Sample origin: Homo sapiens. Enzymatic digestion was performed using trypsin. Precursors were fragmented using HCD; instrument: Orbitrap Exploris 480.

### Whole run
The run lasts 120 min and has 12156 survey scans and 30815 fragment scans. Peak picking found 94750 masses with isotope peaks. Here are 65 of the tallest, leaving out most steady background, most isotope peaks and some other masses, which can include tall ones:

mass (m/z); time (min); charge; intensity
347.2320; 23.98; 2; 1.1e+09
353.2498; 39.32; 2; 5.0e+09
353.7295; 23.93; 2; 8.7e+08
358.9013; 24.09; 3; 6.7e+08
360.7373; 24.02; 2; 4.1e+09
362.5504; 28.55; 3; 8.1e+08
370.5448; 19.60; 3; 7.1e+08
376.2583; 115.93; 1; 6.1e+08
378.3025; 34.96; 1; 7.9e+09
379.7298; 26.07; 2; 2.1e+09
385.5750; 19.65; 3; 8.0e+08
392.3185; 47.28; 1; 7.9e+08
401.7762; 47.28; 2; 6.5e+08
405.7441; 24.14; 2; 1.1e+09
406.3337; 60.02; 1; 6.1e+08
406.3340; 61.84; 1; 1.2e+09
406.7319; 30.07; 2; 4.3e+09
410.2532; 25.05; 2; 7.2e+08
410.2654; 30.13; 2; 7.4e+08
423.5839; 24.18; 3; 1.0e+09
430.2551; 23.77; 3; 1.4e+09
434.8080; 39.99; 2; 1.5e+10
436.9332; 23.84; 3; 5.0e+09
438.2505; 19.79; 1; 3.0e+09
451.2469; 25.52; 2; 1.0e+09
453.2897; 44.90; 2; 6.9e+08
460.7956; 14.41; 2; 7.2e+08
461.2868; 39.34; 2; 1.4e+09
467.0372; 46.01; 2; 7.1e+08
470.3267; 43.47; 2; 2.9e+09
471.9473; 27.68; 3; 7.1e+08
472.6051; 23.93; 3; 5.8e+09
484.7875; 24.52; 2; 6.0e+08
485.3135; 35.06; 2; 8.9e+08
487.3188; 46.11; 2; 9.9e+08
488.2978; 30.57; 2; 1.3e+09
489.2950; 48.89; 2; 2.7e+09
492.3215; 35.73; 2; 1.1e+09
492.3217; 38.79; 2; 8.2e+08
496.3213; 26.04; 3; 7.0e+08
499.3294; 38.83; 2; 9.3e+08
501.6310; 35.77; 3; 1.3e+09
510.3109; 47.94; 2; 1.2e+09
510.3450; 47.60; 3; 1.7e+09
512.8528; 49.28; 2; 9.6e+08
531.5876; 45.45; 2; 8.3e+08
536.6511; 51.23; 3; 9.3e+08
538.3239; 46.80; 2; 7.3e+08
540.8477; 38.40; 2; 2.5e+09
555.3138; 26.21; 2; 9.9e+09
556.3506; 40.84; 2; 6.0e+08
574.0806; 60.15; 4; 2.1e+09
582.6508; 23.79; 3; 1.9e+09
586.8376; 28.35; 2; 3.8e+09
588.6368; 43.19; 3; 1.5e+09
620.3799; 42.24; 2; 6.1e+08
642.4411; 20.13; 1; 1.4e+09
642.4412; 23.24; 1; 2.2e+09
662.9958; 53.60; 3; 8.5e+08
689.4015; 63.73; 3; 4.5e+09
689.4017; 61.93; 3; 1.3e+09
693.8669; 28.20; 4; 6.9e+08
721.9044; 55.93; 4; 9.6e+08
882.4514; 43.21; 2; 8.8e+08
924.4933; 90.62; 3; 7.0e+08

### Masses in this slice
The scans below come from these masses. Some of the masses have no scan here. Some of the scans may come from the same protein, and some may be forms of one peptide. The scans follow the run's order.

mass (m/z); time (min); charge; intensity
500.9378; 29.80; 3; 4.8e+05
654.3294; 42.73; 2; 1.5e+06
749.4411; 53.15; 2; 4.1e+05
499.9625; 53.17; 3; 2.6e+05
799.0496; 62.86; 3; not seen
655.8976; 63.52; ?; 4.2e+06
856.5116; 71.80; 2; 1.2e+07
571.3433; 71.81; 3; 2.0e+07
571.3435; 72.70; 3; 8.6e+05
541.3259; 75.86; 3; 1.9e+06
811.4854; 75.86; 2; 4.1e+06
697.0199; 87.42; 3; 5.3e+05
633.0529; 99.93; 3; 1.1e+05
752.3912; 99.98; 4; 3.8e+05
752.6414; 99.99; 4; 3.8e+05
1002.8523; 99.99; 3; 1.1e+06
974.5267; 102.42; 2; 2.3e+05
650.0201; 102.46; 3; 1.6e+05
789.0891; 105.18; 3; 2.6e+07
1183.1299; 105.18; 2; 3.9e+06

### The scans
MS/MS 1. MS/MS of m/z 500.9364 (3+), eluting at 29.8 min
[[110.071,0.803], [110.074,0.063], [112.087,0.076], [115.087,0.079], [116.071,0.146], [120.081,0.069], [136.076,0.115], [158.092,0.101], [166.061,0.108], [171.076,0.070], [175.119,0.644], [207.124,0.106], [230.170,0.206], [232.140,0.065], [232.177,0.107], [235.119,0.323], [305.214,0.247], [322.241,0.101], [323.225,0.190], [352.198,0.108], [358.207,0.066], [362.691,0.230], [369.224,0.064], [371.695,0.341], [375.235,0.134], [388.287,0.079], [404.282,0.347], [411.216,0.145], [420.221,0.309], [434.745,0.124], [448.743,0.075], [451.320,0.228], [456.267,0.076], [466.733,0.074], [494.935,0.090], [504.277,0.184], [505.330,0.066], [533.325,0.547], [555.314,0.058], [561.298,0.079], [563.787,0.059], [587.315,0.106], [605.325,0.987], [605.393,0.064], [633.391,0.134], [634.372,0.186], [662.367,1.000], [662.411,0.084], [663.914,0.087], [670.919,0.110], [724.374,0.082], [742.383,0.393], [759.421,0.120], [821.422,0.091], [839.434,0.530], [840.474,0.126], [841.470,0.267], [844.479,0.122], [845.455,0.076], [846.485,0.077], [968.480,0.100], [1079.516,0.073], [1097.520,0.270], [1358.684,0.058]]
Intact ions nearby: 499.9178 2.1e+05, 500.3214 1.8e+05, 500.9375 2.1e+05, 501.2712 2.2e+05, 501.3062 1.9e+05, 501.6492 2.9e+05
Assignments: {"110.071": "imm. H", "112.087": "imm. R-NH3", "158.092": "y1-NH3+", "175.119": "y1+", "207.124": "int PH-CO", "235.119": "int PH", "305.214": "whole tag", "358.207": "y3-NH3+", "362.691": "y6-H2O++", "371.695": "y6++", "375.235": "y3+", "404.282": "b1+", "411.216": "y7-H2O++", "420.221": "y7++", "448.743": "b5++", "494.935": "prec-H2O+++", "504.277": "y4+", "505.330": "a2+", "533.325": "b2+", "563.787": "b7++", "587.315": "y5-H2O+", "605.325": "y5+", "634.372": "a3+", "662.367": "b3+", "724.374": "y6-H2O+", "742.383": "y6+", "759.421": "b4+", "821.422": "y7-H2O+", "839.434": "y7+", "968.480": "y8+", "1079.516": "y9-H2O+", "1097.520": "y9+"}
Call: [TMTpro]-VEEPHTETVR (0.99)

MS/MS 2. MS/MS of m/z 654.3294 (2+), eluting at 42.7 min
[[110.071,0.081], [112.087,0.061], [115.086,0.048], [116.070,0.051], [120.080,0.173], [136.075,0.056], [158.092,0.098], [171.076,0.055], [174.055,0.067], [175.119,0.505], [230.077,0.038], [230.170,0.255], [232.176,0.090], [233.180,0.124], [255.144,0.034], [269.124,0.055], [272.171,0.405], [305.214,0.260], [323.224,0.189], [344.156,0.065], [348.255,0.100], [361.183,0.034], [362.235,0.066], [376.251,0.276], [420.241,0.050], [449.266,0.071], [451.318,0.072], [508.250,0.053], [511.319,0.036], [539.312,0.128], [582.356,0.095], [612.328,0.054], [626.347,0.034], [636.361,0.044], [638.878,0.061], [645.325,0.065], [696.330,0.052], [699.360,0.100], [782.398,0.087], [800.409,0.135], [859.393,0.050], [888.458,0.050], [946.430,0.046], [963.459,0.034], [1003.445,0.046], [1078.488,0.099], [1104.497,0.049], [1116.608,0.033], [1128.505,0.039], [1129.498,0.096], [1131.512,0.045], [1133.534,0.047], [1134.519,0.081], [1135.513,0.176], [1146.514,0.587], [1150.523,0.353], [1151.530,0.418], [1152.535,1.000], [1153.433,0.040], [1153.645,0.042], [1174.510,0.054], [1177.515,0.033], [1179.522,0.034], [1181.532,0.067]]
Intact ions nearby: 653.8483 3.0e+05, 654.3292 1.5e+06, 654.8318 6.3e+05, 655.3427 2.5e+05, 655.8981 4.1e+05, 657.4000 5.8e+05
Assignments: {"112.087": "imm. R-NH3", "120.080": "imm. F", "136.075": "imm. Y", "158.092": "y1-NH3+", "175.119": "y1+", "305.214": "whole tag", "344.156": "y3-NH3+", "361.183": "y3+", "362.235": "b1+", "449.266": "b2+", "508.250": "y4+", "612.328": "b3+", "645.325": "prec-H2O++", "696.330": "y6+", "699.360": "b4+", "782.398": "b5-H2O+", "800.409": "b5+", "859.393": "y7+", "946.430": "y8+", "1133.534": "b8+"}
Call: [TMTpro]-GSYSTFGER (0.99)

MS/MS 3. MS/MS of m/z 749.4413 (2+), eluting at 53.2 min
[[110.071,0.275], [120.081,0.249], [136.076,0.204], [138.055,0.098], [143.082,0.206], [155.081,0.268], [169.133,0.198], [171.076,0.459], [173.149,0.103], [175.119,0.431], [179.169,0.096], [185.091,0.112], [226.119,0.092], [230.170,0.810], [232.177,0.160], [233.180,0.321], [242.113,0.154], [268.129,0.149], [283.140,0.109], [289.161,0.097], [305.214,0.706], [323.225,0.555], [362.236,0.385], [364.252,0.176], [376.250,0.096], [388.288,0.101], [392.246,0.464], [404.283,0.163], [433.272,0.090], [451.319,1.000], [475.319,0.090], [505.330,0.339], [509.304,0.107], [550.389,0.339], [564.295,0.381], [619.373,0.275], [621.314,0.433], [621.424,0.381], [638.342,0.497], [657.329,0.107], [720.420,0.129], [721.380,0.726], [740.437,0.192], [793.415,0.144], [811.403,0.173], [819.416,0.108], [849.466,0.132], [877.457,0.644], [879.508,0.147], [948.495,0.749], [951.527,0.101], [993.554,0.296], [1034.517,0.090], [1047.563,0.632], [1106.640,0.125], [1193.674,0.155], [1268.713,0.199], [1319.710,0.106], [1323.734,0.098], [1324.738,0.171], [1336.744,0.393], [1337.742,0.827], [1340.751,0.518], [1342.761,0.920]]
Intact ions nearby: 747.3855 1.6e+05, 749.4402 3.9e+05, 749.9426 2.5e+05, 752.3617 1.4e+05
Assignments: {"305.214": "whole tag", "364.252": "a1+", "392.246": "b1+", "451.319": "y1+", "505.330": "b2+", "550.389": "y2+", "619.373": "b3+", "621.424": "y3+", "740.437": "prec-H2O++", "849.466": "a5+", "877.457": "b5+", "879.508": "y5+", "948.495": "b6+", "993.554": "y6+", "1047.563": "b7+", "1106.640": "y7+"}
Call: [TMTpro]-SLNEEAVK[TMTpro] (0.99)

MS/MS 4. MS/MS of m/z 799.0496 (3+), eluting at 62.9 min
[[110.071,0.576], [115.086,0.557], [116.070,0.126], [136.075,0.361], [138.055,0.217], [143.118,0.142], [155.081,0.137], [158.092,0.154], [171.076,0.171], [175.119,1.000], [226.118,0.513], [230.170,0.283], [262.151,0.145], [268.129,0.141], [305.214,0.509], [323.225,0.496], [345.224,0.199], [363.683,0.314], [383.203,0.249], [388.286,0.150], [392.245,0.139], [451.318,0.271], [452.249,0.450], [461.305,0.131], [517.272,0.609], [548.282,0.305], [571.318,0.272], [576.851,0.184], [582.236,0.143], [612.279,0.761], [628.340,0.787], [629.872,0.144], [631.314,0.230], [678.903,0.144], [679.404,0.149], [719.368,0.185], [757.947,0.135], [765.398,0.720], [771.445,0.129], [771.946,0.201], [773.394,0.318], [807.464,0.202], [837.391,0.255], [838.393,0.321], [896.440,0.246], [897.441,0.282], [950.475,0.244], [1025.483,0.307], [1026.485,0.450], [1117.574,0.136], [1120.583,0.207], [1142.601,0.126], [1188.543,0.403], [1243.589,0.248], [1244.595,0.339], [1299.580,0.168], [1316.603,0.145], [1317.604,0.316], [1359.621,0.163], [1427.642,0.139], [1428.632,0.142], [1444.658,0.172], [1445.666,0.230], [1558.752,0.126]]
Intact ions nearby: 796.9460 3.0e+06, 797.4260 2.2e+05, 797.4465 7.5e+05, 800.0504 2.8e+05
Assignments: {"110.071": "imm. H", "136.075": "imm. Y", "155.081": "int GP", "158.092": "y1-NH3+", "175.119": "y1+", "226.118": "int PQ", "305.214": "whole tag", "345.224": "y3+", "383.203": "y7++", "452.249": "b1+", "548.282": "b2-CH4SO+", "571.318": "y5+", "612.279": "b2+", "628.340": "y6+", "765.398": "y7+", "773.394": "b4-CH4SO+", "837.391": "b4+", "838.393": "b4+ M+1", "896.440": "y8+", "897.441": "y8+ M+1", "950.475": "b5+", "1025.483": "y9+", "1026.485": "y9+ M+1", "1188.543": "y10+", "1299.580": "y11-NH3+", "1316.603": "y11+", "1317.604": "y11+ M+1", "1427.642": "y12-NH3+", "1444.658": "y12+", "1445.666": "y12+ M+1"}
Call: [TMTpro]-M[Oxidation]C[Carbamidomethyl]PQLQQYEMHGPEGLR picked at isotope +1 (0.99)

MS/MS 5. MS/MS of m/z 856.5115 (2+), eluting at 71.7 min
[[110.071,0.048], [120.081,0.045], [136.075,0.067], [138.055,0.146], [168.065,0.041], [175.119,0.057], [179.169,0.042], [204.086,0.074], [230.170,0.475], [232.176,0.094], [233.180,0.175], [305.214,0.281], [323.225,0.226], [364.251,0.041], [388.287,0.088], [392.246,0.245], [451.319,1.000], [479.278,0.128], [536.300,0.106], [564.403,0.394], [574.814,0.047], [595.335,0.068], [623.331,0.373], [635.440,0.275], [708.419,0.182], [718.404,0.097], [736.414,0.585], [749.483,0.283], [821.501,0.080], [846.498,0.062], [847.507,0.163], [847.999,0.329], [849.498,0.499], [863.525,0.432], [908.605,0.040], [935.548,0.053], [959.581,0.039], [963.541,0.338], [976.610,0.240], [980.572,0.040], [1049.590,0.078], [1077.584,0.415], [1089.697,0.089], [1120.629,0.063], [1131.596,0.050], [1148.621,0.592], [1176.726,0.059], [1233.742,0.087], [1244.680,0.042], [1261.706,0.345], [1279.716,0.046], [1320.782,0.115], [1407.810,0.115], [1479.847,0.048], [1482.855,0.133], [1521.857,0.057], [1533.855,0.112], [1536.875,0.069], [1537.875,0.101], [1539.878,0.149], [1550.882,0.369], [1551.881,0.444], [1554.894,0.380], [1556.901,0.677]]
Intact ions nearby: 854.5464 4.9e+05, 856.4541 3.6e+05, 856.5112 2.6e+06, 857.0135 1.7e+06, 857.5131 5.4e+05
Assignments: {"305.214": "whole tag", "364.251": "a1+", "392.246": "b1+", "451.319": "y1+", "479.278": "b2+", "536.300": "b3+", "564.403": "y2+", "595.335": "a4+", "623.331": "b4+", "635.440": "y3+", "708.419": "a5+", "718.404": "b5-H2O+", "736.414": "b5+", "749.483": "y4+", "821.501": "a6+", "846.498": "y5-NH3+", "847.507": "prec-H2O++", "847.999": "prec-NH3++", "849.498": "b6+", "863.525": "y5+", "935.548": "a7+", "959.581": "y6-NH3+", "963.541": "b7+", "976.610": "y6+", "1049.590": "a8+", "1077.584": "b8+", "1089.697": "y7+", "1120.629": "a9+", "1131.596": "b9-NH3+", "1148.621": "b9+", "1176.726": "y8+", "1233.742": "y9+", "1244.680": "b10-NH3+", "1261.706": "b10+", "1320.782": "y10+"}
Call: [TMTpro]-SSGSLLNNAIK[TMTpro] (0.99)

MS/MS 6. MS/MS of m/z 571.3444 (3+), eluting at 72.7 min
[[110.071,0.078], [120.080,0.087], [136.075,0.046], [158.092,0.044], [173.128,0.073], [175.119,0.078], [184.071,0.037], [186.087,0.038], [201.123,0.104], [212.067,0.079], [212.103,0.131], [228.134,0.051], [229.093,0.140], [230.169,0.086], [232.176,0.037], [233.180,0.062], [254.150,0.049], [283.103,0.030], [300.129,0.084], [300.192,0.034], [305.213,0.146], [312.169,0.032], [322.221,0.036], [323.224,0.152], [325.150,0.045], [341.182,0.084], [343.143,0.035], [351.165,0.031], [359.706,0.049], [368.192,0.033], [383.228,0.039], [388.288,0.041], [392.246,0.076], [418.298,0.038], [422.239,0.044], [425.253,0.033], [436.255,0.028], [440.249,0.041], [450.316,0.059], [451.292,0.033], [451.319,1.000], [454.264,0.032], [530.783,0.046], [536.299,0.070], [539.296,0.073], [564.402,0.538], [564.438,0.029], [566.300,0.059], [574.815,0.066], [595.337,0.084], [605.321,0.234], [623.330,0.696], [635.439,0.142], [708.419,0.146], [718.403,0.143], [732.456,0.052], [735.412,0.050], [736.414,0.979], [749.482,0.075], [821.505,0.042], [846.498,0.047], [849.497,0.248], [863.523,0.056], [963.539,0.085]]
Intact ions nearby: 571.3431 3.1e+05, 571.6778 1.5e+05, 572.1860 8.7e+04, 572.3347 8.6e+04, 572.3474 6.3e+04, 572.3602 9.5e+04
The same neutral mass as scan 5, at another charge. The peaks in common include that scan's b5+, b6+, b7+, y1+, y2+, y3+, y4+ and y5+.
Assignments: {"158.092": "int NA-CO", "173.128": "int SL-CO", "186.087": "int NA", "201.123": "int SL", "228.134": "int LN", "229.093": "int NN", "300.129": "int NNA", "305.213": "whole tag", "392.246": "b1+", "451.319": "y1+", "536.299": "b3+", "564.402": "y2+", "595.337": "a4+", "605.321": "b4-H2O+", "623.330": "b4+", "635.439": "y3+", "708.419": "a5+", "718.403": "b5-H2O+", "732.456": "y4-NH3+", "736.414": "b5+", "749.482": "y4+", "821.505": "a6+", "846.498": "y5-NH3+", "849.497": "b6+", "863.523": "y5+", "963.539": "b7+"}
Call: [TMTpro]-SSGSLLNNAIK[TMTpro] (0.99)

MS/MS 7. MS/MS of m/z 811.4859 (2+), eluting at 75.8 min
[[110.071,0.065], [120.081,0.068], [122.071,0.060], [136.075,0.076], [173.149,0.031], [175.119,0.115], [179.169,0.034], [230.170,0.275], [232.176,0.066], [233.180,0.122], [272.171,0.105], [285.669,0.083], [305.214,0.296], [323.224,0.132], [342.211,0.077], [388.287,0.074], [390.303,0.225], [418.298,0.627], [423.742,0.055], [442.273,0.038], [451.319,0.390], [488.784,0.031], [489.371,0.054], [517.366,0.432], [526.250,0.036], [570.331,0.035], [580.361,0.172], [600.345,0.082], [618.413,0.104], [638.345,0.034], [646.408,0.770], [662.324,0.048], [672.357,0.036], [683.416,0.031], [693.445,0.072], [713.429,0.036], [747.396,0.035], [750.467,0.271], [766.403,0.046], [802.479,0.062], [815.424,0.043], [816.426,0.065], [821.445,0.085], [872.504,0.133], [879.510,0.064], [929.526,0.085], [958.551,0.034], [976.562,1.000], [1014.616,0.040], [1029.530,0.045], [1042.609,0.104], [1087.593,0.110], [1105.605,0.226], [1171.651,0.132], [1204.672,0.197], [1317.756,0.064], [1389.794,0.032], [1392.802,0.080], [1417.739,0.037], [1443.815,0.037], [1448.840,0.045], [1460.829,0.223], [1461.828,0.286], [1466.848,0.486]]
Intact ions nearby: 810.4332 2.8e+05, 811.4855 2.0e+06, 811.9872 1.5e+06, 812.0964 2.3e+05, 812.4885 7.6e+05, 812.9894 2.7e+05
Assignments: {"305.214": "whole tag", "390.303": "a1+", "418.298": "b1+", "451.319": "y1+", "488.784": "y6++", "489.371": "a2+", "517.366": "b2+", "526.250": "int PEGLE", "580.361": "y2+", "618.413": "a3+", "646.408": "b3+", "693.445": "y3+", "750.467": "y4+", "802.479": "prec-H2O++", "872.504": "b5+", "879.510": "y5+", "929.526": "b6+", "958.551": "y6-H2O+", "976.562": "y6+", "1014.616": "a7+", "1042.609": "b7+", "1087.593": "y7-H2O+", "1105.605": "y7+", "1171.651": "b8+", "1204.672": "y8+"}
Call: [TMTpro]-LVEPEGLEK[TMTpro] (0.99)

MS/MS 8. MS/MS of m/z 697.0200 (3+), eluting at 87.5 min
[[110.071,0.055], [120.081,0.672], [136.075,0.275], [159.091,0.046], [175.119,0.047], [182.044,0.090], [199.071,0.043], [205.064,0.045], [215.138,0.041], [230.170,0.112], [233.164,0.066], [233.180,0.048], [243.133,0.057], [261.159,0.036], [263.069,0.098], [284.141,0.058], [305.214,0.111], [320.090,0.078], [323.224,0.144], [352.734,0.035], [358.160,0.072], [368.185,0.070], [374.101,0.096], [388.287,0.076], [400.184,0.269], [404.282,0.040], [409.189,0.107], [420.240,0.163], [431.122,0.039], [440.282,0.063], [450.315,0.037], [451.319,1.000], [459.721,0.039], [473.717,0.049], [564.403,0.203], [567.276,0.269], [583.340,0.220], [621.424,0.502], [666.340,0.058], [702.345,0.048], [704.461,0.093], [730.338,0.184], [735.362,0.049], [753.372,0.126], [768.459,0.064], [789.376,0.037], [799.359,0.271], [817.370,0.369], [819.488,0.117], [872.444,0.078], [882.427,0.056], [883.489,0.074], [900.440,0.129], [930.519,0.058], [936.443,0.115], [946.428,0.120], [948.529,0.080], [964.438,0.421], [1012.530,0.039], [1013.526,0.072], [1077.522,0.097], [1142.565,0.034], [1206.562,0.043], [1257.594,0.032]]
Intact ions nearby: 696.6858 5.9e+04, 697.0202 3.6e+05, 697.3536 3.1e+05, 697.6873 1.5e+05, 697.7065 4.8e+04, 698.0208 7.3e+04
Assignments: {"120.081": "imm. F", "136.075": "imm. Y", "205.064": "int M[Oxidation]G", "215.138": "int LE-CO", "233.164": "int FL-CO", "243.133": "int LE", "261.159": "int FL", "263.069": "int DM[Oxidation]", "305.214": "whole tag", "320.090": "int DM[Oxidation]G", "358.160": "int LED", "420.240": "b1+", "451.319": "y1+", "564.403": "y2+", "567.276": "b2+", "621.424": "y3+", "666.340": "b3-CH4SO+", "702.345": "a3+", "704.461": "y4-CH4SO+", "730.338": "b3+", "753.372": "y10-NH3++", "768.459": "y4+", "789.376": "a4+", "799.359": "b4-H2O+", "817.370": "b4+", "819.488": "y5-CH4SO+", "883.489": "y5+", "900.440": "b5-CH4SO+", "936.443": "a5+", "946.428": "b5-H2O+", "948.529": "y6-CH4SO+", "964.438": "b5+", "1012.530": "y6+", "1013.526": "b6-CH4SO+", "1077.522": "b6+", "1142.565": "b7-CH4SO+", "1206.562": "b7+", "1257.594": "b8-CH4SO+"}
Call: [TMTpro]-DM[Oxidation]YSFLEDM[Oxidation]GLK[TMTpro] (0.99)

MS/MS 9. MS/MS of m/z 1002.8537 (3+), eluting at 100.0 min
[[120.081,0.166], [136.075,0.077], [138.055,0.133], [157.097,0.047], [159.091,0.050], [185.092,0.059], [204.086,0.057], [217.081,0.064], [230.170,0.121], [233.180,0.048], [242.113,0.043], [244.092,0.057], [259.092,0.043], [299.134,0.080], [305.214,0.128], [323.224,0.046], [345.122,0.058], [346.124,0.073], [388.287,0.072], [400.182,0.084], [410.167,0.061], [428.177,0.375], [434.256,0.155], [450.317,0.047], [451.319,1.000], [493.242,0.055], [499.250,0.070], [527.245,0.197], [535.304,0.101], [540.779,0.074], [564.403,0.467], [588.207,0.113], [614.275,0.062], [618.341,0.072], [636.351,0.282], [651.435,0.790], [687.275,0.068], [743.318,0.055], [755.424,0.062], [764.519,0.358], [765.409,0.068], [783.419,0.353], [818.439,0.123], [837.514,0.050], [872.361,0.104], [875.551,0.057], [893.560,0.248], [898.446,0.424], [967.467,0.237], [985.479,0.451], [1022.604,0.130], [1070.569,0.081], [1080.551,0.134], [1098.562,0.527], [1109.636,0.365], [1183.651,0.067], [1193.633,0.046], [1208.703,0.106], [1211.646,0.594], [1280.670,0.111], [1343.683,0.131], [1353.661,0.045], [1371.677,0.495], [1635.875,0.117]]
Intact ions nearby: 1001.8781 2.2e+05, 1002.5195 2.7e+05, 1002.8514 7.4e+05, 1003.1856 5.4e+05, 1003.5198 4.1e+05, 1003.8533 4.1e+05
Assignments: {"120.081": "imm. F", "157.097": "int PS-CO", "185.092": "int PS", "217.081": "int SE", "242.113": "int PSG", "244.092": "int GGE", "259.092": "int EE", "299.134": "int PSGG", "305.214": "whole tag", "345.122": "int C[Carbamidomethyl]PS", "346.124": "int SEE", "428.177": "int PSGGE", "434.256": "b1+", "451.319": "y1+", "527.245": "int PSGGEV", "535.304": "b2+", "564.403": "y2+", "618.341": "b3-H2O+", "636.351": "b3+", "651.435": "y3+", "755.424": "a4+", "764.519": "y4+", "765.409": "b4-H2O+", "783.419": "b4+", "818.439": "y13++", "875.551": "y5-H2O+", "893.560": "y5+", "898.446": "b5+", "967.467": "b6-H2O+", "985.479": "b6+", "1022.604": "y6+", "1070.569": "a7+", "1080.551": "b7-H2O+", "1098.562": "b7+", "1109.636": "y7+", "1183.651": "a8+", "1193.633": "b8-H2O+", "1208.703": "y8+", "1211.646": "b8+", "1343.683": "a9+", "1353.661": "b9-H2O+", "1371.677": "b9+", "1635.875": "y13+"}
Call: [TMTpro]-ETTFN[Deamidated]SLLC[Carbamidomethyl]PSGGEVSEELSLK[TMTpro] (0.99)

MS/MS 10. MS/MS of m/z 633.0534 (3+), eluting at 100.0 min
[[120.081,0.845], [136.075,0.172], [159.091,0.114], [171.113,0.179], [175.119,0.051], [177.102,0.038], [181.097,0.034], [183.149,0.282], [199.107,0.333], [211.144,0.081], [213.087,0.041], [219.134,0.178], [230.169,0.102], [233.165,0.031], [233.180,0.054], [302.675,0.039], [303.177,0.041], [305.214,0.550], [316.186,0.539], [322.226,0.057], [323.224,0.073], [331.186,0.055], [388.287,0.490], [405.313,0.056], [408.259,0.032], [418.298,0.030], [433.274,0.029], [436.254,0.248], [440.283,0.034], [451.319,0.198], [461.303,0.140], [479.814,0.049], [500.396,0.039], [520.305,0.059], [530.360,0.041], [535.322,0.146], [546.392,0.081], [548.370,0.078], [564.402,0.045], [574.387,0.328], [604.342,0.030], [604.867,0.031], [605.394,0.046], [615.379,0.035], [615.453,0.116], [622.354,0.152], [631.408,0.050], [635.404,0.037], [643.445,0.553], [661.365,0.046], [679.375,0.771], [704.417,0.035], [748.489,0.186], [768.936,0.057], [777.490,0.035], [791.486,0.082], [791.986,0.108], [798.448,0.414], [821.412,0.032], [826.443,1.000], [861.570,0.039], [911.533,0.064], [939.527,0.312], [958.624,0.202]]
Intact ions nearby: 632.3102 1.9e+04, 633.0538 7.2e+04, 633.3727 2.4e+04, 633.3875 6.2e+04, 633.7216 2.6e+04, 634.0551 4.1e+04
Assignments: {"120.081": "imm. F", "171.113": "int PT-CO", "181.097": "int PT-H2O", "183.149": "int IP-CO", "199.107": "int PT", "211.144": "int IP", "219.134": "y2+", "305.214": "whole tag", "316.186": "y3+", "408.259": "a1+", "436.254": "b1+", "479.814": "y6++", "530.360": "int K[TMTpro]P", "535.322": "b2+", "546.392": "int LK[TMTpro]", "604.342": "b3-H2O+", "622.354": "b3+", "631.408": "int K[TMTpro]PT", "643.445": "int PLK[TMTpro]", "661.365": "b4-H2O+", "679.375": "b4+", "748.489": "y4+", "791.486": "b9++", "791.986": "b9++ M+1", "798.448": "a5+", "826.443": "b5+", "861.570": "y5+", "911.533": "a6+", "939.527": "b6+", "958.624": "y6+"}
Call: [TMTpro]-MVSGFIPLK[TMTpro]PTV (0.99)

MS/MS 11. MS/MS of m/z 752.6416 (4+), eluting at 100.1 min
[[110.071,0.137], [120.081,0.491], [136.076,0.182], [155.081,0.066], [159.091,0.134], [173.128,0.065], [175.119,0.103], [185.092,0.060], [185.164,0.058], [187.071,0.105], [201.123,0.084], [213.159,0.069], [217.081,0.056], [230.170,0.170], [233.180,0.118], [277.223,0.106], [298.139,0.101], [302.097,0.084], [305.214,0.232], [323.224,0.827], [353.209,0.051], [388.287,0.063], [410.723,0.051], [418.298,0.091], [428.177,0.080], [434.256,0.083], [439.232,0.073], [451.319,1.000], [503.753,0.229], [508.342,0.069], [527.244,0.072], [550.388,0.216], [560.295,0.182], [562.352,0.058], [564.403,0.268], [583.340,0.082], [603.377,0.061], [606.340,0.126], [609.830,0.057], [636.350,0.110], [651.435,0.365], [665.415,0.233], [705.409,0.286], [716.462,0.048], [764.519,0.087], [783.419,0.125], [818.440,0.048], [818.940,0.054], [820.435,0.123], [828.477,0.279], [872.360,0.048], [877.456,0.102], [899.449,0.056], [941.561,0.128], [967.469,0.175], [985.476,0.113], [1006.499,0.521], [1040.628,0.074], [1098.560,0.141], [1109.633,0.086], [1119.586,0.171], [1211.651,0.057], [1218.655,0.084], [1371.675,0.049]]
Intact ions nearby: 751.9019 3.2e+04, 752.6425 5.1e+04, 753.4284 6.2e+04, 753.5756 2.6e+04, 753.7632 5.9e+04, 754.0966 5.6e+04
Assignments: {"120.081": "imm. F", "305.214": "whole tag", "428.177": "int PSGGE", "434.256": "b1+", "451.319": "y1+", "527.244": "int PSGGEV", "564.403": "y2+", "636.350": "b3+", "651.435": "y3+", "764.519": "y4+", "783.419": "b4+", "818.440": "y13++", "818.940": "y13++ M+1", "967.469": "b6-H2O+", "985.476": "b6+", "1098.560": "b7+", "1109.633": "y7+", "1211.651": "b8+", "1371.675": "b9+"}
Call: [TMTpro]-ETTFN[Deamidated]SLLC[Carbamidomethyl]PSGGEVSEELSLK[TMTpro] picked at isotope +1 (0.90)

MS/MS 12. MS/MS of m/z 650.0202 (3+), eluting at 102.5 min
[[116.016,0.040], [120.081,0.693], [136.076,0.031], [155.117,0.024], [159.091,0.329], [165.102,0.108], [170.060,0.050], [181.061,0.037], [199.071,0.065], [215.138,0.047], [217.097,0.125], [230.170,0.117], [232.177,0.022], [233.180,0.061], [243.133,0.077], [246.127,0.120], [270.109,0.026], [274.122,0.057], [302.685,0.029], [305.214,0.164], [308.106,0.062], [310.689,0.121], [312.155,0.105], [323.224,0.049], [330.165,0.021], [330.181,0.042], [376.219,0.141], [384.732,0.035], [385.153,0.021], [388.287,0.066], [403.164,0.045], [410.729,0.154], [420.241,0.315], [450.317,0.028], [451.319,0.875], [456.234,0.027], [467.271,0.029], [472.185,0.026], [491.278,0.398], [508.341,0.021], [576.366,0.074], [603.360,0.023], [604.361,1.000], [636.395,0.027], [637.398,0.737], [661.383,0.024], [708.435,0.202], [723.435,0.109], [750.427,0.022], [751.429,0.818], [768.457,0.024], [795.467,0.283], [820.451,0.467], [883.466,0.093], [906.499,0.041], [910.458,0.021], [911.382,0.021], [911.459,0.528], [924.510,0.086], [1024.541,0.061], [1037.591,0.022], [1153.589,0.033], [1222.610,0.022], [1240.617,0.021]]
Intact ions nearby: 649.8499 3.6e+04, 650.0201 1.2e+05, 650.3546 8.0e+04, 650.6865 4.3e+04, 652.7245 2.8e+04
Assignments: {"120.081": "imm. F", "159.091": "imm. W", "215.138": "int LE-CO", "243.133": "int LE", "246.127": "int C[Carbamidomethyl]L-CO", "274.122": "int C[Carbamidomethyl]L", "305.214": "whole tag", "308.106": "int FC[Carbamidomethyl]", "310.689": "y2-NH3++", "312.155": "int LES-H2O", "330.165": "int LES", "385.153": "int C[Carbamidomethyl]LE-H2O", "403.164": "int C[Carbamidomethyl]LE", "420.241": "b1+", "451.319": "y1+", "491.278": "b2+", "576.366": "a3+", "604.361": "b3+", "637.398": "y2+", "708.435": "y3+", "723.435": "a4+", "751.429": "b4+", "795.467": "y4+", "883.466": "a5+", "906.499": "y5-H2O+", "911.459": "b5+", "924.510": "y5+", "1024.541": "b6+", "1037.591": "y6+", "1153.589": "b7+", "1222.610": "b8-H2O+", "1240.617": "b8+"}
Call: [TMTpro]-N[Deamidated]ALFC[Carbamidomethyl]LESAWK[TMTpro] (0.99)

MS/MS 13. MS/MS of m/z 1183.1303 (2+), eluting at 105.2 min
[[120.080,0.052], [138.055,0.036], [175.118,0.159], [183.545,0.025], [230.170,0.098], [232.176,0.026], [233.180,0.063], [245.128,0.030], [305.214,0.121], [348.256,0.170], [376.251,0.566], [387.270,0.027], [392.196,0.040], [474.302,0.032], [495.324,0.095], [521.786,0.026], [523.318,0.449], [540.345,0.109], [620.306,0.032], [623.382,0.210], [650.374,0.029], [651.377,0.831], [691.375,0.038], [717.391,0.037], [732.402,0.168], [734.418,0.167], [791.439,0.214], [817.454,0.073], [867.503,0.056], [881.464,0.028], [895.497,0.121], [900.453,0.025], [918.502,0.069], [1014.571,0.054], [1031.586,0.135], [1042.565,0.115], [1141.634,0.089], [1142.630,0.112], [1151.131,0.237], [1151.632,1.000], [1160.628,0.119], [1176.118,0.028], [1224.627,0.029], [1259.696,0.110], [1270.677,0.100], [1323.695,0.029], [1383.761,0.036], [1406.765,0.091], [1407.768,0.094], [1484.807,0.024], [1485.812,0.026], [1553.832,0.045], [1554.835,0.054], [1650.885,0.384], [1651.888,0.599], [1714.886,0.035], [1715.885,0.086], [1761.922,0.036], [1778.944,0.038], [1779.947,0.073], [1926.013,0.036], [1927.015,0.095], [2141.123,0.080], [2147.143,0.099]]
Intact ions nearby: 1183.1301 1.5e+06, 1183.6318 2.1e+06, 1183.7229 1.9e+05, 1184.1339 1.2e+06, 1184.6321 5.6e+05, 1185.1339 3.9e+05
Assignments: {"120.080": "imm. F", "175.118": "y1+", "245.128": "int PF", "305.214": "whole tag", "348.256": "a1+", "376.251": "b1+", "387.270": "y3+", "392.196": "int PFF", "474.302": "y4+", "495.324": "a2+", "523.318": "b2+", "620.306": "int PFFVE", "623.382": "a3+", "651.377": "b3+", "717.391": "y6-NH3+", "734.418": "y6+", "817.454": "y7-CH4SO+", "867.503": "a5+", "895.497": "b5+", "918.502": "y8-CH4SO+", "1014.571": "a6+", "1031.586": "y9-CH4SO+", "1042.565": "b6+", "1141.634": "b7+", "1142.630": "b7+ M+1", "1151.131": "prec-CH4SO++", "1160.628": "y10-CH4SO+", "1224.627": "y10+", "1259.696": "y11-CH4SO+", "1270.677": "b8+", "1323.695": "y11+", "1383.761": "b9+", "1406.765": "y12-CH4SO+", "1407.768": "y12-CH4SO+ M+1", "1484.807": "b10+", "1485.812": "b10+ M+1", "1553.832": "y13-CH4SO+", "1554.835": "y13-CH4SO+ M+1", "1650.885": "y14-CH4SO+", "1651.888": "y14-CH4SO+ M+1", "1714.886": "y14+", "1778.944": "y15-CH4SO+", "1779.947": "y15-CH4SO+ M+1", "1926.013": "y16-CH4SO+"}
Call: [TMTpro]-AFQPFFVELTM[Oxidation]PYSVIR (0.99)

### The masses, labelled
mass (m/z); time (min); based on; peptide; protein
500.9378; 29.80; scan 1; [TMTpro]-VEEPHTETVR; A2M
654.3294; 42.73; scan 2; [TMTpro]-GSYSTFGER; A2M (or a close relative)
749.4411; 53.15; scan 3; [TMTpro]-SLNEEAVK[TMTpro]; A2M
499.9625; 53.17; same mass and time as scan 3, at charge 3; [TMTpro]-SLNEEAVK[TMTpro]; A2M
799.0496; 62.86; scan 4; [TMTpro]-M[Oxidation]C[Carbamidomethyl]PQLQQYEMHGPEGLR picked at isotope +1; A2M
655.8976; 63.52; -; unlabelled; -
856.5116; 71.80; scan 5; [TMTpro]-SSGSLLNNAIK[TMTpro]; A2M (or a close relative)
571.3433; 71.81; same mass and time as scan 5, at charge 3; [TMTpro]-SSGSLLNNAIK[TMTpro]; A2M (or a close relative)
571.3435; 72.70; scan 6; [TMTpro]-SSGSLLNNAIK[TMTpro]; A2M (or a close relative)
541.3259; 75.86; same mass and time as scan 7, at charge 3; [TMTpro]-LVEPEGLEK[TMTpro]; A2M
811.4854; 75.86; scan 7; [TMTpro]-LVEPEGLEK[TMTpro]; A2M
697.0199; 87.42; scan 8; [TMTpro]-DM[Oxidation]YSFLEDM[Oxidation]GLK[TMTpro]; A2M
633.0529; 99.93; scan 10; [TMTpro]-MVSGFIPLK[TMTpro]PTV; A2M (or a close relative)
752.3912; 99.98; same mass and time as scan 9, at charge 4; [TMTpro]-ETTFN[Deamidated]SLLC[Carbamidomethyl]PSGGEVSEELSLK[TMTpro]; A2M
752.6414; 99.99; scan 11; [TMTpro]-ETTFN[Deamidated]SLLC[Carbamidomethyl]PSGGEVSEELSLK[TMTpro] picked at isotope +1; A2M
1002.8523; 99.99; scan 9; [TMTpro]-ETTFN[Deamidated]SLLC[Carbamidomethyl]PSGGEVSEELSLK[TMTpro]; A2M
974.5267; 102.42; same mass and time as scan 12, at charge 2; [TMTpro]-N[Deamidated]ALFC[Carbamidomethyl]LESAWK[TMTpro]; A2M
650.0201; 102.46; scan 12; [TMTpro]-N[Deamidated]ALFC[Carbamidomethyl]LESAWK[TMTpro]; A2M
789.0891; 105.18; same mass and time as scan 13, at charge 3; [TMTpro]-AFQPFFVELTM[Oxidation]PYSVIR; A2M (or a close relative)
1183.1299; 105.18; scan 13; [TMTpro]-AFQPFFVELTM[Oxidation]PYSVIR; A2M (or a close relative)

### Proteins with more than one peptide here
- Scans 1, 2, 3, 4, 5, 6, 7, 8, 9, 10, 11, 12 and 13: 11 peptides of Alpha-2-macroglobulin (A2M, P01023). These scans cover residues 665-676, 688-704, 723-732, 788-804, 904-934, 1023-1031, 1082-1092, 1123-1133, 1169-1176 and 1385-1396 of its 1474 residues. 4 of the peptides could also come from a close relative.